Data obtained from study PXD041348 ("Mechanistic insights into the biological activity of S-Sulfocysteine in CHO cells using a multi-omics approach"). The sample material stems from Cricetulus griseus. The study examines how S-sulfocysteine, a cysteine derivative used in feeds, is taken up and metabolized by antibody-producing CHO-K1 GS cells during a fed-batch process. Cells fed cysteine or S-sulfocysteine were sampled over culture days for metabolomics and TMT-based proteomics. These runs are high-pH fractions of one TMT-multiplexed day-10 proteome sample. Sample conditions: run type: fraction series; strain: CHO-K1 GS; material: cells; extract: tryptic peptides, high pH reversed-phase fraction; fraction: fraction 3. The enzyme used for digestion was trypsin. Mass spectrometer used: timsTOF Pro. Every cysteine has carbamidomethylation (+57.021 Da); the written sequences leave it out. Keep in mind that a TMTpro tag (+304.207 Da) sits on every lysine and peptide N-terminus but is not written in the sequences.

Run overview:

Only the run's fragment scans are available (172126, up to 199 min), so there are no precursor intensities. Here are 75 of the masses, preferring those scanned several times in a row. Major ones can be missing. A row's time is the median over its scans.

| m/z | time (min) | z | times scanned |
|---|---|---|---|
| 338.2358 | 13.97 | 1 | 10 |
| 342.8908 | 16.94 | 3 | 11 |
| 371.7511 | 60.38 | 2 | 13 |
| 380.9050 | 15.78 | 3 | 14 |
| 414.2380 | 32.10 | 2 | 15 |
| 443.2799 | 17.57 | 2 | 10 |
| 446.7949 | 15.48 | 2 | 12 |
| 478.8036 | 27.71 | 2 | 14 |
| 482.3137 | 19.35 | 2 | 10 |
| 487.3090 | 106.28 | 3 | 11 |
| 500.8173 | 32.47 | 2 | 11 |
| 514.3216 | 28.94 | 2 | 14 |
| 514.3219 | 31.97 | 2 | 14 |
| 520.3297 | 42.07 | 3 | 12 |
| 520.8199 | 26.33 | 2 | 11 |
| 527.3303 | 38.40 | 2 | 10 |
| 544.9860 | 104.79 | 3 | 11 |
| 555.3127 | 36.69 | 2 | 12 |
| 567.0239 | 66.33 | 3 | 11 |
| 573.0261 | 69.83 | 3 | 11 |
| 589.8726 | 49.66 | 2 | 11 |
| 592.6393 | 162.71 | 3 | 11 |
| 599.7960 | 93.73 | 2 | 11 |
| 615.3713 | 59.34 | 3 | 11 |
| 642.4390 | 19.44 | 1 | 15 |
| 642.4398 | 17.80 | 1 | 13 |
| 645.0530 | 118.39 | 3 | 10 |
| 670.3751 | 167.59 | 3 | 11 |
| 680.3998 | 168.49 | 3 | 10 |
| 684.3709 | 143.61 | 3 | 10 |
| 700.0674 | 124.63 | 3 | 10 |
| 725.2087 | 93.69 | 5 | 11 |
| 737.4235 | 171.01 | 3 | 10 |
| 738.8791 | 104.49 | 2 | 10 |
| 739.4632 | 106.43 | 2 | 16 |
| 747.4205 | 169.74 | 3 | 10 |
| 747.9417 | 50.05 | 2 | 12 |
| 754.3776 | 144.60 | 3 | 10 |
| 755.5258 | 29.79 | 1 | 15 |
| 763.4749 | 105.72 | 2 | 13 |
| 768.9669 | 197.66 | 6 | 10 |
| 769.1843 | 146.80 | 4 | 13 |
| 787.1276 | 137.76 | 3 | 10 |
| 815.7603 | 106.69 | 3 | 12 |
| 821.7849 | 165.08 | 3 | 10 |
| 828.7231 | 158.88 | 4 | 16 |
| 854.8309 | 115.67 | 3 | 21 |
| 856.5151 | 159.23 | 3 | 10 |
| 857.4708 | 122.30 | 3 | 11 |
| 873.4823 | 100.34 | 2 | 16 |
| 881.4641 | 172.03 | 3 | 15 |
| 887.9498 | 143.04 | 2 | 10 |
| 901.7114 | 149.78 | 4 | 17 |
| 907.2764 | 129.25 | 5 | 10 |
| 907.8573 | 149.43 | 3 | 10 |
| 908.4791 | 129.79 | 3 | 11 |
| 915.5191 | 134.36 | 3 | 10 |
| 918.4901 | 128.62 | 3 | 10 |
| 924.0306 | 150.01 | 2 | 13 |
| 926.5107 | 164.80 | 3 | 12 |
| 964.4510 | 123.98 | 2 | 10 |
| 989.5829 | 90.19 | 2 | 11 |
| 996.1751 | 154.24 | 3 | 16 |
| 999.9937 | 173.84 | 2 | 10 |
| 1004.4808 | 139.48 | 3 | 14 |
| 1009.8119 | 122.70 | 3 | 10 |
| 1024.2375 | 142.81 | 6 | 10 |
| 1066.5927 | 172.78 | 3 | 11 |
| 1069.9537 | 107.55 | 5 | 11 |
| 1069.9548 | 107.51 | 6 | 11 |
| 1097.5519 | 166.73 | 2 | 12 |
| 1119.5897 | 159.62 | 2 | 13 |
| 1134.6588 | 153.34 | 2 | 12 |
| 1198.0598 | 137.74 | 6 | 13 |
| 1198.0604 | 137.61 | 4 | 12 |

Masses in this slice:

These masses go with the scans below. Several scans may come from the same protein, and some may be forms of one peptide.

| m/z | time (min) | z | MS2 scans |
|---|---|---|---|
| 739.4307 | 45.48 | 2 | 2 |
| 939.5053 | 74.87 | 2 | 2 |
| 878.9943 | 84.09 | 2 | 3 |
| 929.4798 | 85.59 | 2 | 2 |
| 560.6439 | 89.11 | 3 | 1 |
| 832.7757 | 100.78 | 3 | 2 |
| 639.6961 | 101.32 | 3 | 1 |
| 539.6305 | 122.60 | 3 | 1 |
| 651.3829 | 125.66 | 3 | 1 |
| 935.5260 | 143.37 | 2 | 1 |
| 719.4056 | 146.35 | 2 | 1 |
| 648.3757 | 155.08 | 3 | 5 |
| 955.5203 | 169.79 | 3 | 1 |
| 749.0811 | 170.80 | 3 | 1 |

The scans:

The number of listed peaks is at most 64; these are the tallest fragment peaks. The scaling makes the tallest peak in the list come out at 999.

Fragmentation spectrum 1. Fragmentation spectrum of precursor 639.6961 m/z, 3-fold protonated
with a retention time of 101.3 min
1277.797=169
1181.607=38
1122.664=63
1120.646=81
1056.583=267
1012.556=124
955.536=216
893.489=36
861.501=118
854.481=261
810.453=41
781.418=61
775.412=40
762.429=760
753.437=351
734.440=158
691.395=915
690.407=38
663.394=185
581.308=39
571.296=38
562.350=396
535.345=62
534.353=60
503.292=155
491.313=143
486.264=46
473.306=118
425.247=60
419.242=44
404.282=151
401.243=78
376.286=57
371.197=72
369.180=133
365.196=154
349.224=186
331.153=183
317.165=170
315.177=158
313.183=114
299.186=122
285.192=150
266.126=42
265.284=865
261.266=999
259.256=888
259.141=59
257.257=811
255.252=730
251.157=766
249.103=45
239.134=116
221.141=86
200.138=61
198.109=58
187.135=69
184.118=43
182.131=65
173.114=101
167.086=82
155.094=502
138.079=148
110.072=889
Interpretation: VSAEAVTTTLHQVTR - 0.99
Identified fragments:
immonium H 110.072
y2-NH3 259.141
a1 376.286
b1 404.282
b2-H2O 473.306
y4-NH3 486.264
b2 491.313
y4 503.292
a3 534.353
b3 562.350
a4 663.394
b4 691.395
a5 734.440
y6 753.437
b5 762.429
y7 854.481
b6 861.501
y8 955.536
y9 1056.583

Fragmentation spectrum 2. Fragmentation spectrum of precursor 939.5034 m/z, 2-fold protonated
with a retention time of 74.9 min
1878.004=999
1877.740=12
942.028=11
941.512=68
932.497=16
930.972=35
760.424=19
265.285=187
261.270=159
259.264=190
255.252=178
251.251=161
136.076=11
Interpretation: GNVGQSVYCASK - 0.60
Identified fragments:
immonium Y 136.076
b5 760.424
y5 932.497
prec 1878.004

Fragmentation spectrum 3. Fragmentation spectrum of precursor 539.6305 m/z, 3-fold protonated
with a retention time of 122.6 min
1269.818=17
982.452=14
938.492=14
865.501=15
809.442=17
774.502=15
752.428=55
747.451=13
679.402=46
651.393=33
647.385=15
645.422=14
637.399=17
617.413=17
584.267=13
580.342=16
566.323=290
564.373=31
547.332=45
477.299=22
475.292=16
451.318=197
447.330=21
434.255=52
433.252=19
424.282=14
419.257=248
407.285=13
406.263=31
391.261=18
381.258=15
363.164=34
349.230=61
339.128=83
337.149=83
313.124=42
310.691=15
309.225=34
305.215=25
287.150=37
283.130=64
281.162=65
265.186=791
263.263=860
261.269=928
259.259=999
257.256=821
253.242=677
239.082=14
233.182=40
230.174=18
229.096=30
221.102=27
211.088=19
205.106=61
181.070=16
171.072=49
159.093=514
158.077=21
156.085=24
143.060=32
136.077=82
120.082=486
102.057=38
Interpretation: NFLEGDWK - 0.90
Identified fragments:
immonium F 120.082
immonium W 159.093
intact tag 305.215
y2-NH3++ 310.691
a1 391.261
b1 419.257
y1 451.318
b2 566.323
y2 637.399
b3 679.402
y3 752.428
y4 809.442
y5 938.492

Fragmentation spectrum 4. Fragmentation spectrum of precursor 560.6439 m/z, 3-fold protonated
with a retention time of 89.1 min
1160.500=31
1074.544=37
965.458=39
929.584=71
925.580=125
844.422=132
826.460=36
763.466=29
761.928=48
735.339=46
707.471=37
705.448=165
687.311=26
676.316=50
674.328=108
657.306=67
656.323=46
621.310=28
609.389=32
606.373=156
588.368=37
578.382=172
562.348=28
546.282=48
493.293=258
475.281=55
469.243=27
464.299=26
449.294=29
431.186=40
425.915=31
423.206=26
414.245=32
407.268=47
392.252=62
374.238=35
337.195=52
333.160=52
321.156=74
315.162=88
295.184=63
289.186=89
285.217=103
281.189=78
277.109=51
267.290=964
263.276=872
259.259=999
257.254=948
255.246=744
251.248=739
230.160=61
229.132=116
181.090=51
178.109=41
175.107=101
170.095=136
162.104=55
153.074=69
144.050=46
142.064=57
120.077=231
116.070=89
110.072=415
Interpretation: STLVMGIQQENR - 0.90
Identified fragments:
b1 392.252
b2-H2O 475.281
b2 493.293
a3 578.382
b3-H2O 588.368
b3 606.373
y5-H2O 656.323
y5-NH3 657.306
y5 674.328
b4 705.448
y7 844.422
y9 1074.544

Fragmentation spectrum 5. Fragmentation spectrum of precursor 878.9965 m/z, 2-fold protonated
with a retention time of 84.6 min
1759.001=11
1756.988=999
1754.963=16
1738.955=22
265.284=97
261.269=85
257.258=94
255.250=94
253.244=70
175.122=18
Interpretation: QTEVLLQPNPSAR - 0.60
Identified fragments:
y1 175.122
prec 1756.988

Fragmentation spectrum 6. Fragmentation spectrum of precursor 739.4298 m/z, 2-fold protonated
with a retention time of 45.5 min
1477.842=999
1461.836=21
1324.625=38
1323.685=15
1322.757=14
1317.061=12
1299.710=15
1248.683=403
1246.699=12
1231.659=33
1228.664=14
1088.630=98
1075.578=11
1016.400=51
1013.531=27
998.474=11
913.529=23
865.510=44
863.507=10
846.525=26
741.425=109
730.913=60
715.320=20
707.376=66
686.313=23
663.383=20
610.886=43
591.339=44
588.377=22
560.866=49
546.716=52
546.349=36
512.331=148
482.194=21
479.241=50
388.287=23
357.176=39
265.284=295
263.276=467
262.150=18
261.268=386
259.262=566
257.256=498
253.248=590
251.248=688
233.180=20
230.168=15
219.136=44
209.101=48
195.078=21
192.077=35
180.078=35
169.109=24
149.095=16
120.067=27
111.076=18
Interpretation: unidentified

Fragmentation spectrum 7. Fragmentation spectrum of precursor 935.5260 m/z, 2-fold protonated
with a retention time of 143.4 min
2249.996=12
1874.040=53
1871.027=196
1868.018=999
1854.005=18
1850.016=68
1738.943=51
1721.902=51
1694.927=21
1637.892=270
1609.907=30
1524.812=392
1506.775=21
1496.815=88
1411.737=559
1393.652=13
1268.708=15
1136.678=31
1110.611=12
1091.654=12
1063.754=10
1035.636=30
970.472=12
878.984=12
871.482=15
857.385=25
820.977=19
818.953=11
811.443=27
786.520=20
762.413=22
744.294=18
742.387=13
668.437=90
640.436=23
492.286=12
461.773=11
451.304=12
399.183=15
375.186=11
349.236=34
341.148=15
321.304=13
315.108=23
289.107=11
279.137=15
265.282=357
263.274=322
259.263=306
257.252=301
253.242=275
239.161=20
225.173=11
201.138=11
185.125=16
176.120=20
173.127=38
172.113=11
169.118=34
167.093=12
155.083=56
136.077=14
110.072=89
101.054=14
Interpretation: LLHPGVNTCDIITL - 0.95
Identified fragments:
immonium H 110.072
a3 640.436
b3 668.437
b7 1035.636
b8 1136.678
b10 1411.737
a11 1496.815
b11 1524.812
a12 1609.907
b12 1637.892
b13-NH3 1721.902
b13 1738.943

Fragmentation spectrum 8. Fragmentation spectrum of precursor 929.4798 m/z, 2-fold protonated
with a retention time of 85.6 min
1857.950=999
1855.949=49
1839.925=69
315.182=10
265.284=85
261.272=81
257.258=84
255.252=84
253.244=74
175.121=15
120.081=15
Interpretation: NQNTGFNNAAFISR - 0.60
Identified fragments:
immonium F 120.081
y1 175.121
prec 1857.950

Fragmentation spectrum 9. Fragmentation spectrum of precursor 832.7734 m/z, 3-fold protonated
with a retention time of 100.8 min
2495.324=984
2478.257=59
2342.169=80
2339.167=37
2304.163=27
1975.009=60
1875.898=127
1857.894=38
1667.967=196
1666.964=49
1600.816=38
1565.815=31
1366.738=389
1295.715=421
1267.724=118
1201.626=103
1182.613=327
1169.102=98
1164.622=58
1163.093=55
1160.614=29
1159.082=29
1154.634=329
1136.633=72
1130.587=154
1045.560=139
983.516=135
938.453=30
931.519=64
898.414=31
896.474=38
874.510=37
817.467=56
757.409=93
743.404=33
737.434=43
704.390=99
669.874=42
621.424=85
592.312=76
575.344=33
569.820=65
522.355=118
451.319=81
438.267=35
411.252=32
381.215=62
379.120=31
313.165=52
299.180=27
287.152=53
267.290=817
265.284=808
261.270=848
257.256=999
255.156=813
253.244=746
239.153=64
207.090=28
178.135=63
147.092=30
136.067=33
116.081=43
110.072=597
Interpretation: AAAGELGGNHLAFSCDVAK - 0.99
Identified fragments:
immonium H 110.072
y1 451.319
y2 522.355
b4 575.344
y8-H2O++ 592.312
y3 621.424
b5 704.390
b13++ 757.409
b6 817.467
b7 874.510
y5 896.474
b8 931.519
b16++ 938.453
y6 983.516
b9 1045.560
y7 1130.587
b10-H2O 1164.622
b10 1182.613
y8 1201.626
b11 1295.715
b12 1366.738
y11 1565.815
b14 1600.816
b16-H2O 1857.894
b16 1875.898

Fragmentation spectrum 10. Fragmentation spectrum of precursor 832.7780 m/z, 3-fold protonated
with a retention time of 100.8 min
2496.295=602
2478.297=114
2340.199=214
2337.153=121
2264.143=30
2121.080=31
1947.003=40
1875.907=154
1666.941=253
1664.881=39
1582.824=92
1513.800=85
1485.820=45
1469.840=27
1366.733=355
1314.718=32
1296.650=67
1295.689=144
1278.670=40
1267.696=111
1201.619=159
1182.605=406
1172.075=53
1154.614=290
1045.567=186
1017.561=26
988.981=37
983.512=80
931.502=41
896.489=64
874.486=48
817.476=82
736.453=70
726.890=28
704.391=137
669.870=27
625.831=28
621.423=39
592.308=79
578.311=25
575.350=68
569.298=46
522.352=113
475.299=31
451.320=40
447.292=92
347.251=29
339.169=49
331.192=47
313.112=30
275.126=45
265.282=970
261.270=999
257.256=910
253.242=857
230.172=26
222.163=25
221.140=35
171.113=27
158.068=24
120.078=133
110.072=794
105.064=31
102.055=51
Same precursor as scan 9 and at about the same time. Recurring here: that scan's b12, b16, y1, y2, y3, y5, y6 and y8.
Interpretation: AAAGELGGNHLAFSCDVAK - 0.99
Identified fragments:
immonium E 102.055
immonium H 110.072
immonium F 120.078
b2 447.292
y1 451.320
y2 522.352
b4 575.350
y8-H2O++ 592.308
y3 621.423
b5 704.391
y4 736.453
b6 817.476
b7 874.486
y5 896.489
b8 931.502
y6 983.512
a9 1017.561
b9 1045.567
b10 1182.605
y8 1201.619
b11-NH3 1278.670
b11 1295.689
y9 1314.718
b12 1366.733
a13 1485.820
b13 1513.800
b14-H2O 1582.824
b16 1875.907
y18 2121.080

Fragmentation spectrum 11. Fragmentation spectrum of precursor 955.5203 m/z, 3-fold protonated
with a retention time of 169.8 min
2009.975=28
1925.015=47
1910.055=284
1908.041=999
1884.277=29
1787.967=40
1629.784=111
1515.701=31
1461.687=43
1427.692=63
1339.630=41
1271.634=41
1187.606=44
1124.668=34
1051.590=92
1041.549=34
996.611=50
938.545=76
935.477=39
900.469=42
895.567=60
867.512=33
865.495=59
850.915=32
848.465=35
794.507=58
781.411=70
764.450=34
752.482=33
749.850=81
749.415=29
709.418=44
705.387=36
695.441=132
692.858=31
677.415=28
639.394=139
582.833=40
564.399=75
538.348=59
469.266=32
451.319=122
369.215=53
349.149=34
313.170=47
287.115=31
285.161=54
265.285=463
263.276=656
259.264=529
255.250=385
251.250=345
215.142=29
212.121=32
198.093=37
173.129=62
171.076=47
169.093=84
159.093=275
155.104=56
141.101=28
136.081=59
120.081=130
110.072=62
Interpretation: YIQSTGSSDDSALALLADITSK - 0.90
Identified fragments:
y1 451.319
y2 538.348
y3 639.394
b3 709.418
y4 752.482
y5 867.512
y6 938.545
b7 1041.549
b13 1629.784
Likely co-fragmented peptide: LSATSTWLEDEGFGATTVMLK, 3+, precursor 955.85. Ions: y2 564.399, b4 677.415, y3 695.441, b5 764.450, y4 794.507, b6 865.495, y6 996.611, y8 1124.668

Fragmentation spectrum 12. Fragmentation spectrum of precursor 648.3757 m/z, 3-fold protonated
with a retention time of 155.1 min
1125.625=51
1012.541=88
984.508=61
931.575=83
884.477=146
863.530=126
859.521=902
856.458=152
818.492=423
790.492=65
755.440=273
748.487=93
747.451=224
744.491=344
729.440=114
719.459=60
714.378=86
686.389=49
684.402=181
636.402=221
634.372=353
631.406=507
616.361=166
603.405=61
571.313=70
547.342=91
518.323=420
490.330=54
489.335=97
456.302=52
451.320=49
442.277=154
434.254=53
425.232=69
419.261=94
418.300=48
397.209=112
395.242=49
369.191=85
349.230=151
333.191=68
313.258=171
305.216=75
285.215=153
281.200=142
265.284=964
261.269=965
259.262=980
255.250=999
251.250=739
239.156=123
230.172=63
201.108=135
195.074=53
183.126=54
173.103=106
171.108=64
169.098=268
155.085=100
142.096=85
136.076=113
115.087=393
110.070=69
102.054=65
Interpretation: ELSLALQEALEPAVR - 0.99
Identified fragments:
immonium E 102.054
intact tag 305.216
b1 434.254
y4 442.277
b2 547.342
y5 571.313
b3-H2O 616.361
b3 634.372
y6 684.402
a4 719.459
b4-H2O 729.440
b4 747.451
y7 755.440
a5 790.492
b5 818.492
y8 884.477
b6 931.575
y9 1012.541
y10 1125.625
Likely co-fragmented peptide: LAFLNVQAAEEALPR, 3+, precursor 649.37. Ions: b2 489.335, b3 636.402, y6 714.378, b5 863.530, y9 984.508

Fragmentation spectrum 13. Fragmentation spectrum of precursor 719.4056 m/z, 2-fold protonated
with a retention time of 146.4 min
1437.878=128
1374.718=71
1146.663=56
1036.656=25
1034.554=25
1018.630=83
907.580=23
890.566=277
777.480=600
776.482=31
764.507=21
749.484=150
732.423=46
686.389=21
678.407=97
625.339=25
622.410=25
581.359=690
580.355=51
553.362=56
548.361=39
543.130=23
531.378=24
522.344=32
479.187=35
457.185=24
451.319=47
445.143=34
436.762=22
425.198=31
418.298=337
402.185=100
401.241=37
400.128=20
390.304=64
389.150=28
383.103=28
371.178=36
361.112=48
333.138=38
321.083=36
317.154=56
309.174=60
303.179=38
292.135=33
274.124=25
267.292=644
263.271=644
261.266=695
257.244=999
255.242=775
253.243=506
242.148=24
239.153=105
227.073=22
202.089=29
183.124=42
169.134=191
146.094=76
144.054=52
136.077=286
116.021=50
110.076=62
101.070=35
Interpretation: LYPVLQQCL - 0.99
Identified fragments:
immonium Q 101.070
immonium Y 136.077
y2 292.135
a1 390.304
b1 418.298
a2 553.362
b2 581.359
b3 678.407
a4 749.484
b4 777.480
b5 890.566
b6 1018.630
b7 1146.663

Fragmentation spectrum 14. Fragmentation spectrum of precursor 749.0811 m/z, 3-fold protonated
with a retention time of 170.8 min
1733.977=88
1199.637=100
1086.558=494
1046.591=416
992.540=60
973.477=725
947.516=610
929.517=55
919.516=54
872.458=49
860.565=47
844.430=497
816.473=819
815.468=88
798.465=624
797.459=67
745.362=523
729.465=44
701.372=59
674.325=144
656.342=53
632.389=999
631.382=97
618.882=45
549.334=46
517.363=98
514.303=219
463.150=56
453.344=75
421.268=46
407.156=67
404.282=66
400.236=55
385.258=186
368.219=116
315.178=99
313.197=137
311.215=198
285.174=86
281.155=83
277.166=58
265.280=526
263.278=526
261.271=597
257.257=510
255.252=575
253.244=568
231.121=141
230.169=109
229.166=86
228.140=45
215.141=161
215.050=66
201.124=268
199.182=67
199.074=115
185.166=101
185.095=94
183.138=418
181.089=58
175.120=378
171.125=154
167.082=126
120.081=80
Interpretation: VLDPSMVILEVACEPIR - 0.99
Identified fragments:
y1 175.120
y3 385.258
b1 404.282
y4 514.303
b2 517.363
b3 632.389
y5 674.325
y6 745.362
b5-H2O 798.465
b5 816.473
y7 844.430
a6 919.516
b6-H2O 929.517
b6 947.516
y8 973.477
b7 1046.591
y9 1086.558
y10 1199.637

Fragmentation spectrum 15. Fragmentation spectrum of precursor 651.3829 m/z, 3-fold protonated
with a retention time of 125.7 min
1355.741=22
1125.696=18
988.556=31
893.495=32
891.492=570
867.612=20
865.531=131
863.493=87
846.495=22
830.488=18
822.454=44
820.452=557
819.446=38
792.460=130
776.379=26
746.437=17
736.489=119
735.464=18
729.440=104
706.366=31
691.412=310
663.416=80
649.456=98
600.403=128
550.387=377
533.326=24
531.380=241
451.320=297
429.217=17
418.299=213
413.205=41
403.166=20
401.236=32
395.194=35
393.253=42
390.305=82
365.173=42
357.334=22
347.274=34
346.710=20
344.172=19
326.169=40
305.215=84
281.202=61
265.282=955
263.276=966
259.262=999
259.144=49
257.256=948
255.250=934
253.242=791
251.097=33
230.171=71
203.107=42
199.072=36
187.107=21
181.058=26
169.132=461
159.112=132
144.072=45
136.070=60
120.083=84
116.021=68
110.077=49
Interpretation: ILCEAPVESVVK - 0.99
Identified fragments:
intact tag 305.215
internal PVE 326.169
a1 390.305
internal LCE 403.166
internal PVES 413.205
b1 418.299
y1 451.320
b2 531.380
y2 550.387
y3 649.456
a3 663.416
b3 691.412
y4 736.489
a4 792.460
b4 820.452
a5 863.493
y5 865.531
b5 891.492

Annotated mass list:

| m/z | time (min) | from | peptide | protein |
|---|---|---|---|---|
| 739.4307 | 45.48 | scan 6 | no label | - |
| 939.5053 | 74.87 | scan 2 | GNVGQSVYCASK (uncertain) | Cbr4, if the peptide is right |
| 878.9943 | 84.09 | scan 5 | QTEVLLQPNPSAR (uncertain) | Sh3glb2, if the peptide is right |
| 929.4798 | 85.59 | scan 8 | NQNTGFNNAAFISR (uncertain) | Alg11, if the peptide is right |
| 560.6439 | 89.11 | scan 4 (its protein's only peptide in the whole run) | STLVMGIQQENR | Fgfr1op2 (rests on one peptide) |
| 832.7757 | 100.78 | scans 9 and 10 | AAAGELGGNHLAFSCDVAK | Cbr4 |
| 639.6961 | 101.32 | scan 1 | VSAEAVTTTLHQVTR | Anapc2 |
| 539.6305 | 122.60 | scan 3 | NFLEGDWK | Sh3glb2 |
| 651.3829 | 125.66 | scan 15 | ILCEAPVESVVK | Dars2 |
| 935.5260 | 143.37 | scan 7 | LLHPGVNTCDIITL | Anapc2 |
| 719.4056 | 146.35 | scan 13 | LYPVLQQCL | Exosc6 |
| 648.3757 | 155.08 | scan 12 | ELSLALQEALEPAVR | Exosc6 |
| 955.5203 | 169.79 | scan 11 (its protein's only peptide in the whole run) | YIQSTGSSDDSALALLADITSK | Znf131 (rests on one peptide) |
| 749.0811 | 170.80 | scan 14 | VLDPSMVILEVACEPIR | Anapc2 |

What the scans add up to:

- Scans 1, 7 and 14: 3 peptides of Anaphase-promoting complex subunit 2 (Anapc2, A0A9J7G9Y7). These scans cover residues 274-288, 404-417 and 427-443 of its 840 residues.
- Scans 12 and 13: 2 peptides of Exosome complex component MTR3 (Exosc6, A0A8C2LEA3). These scans cover residues 121-135 and 251-259 of its 272 residues.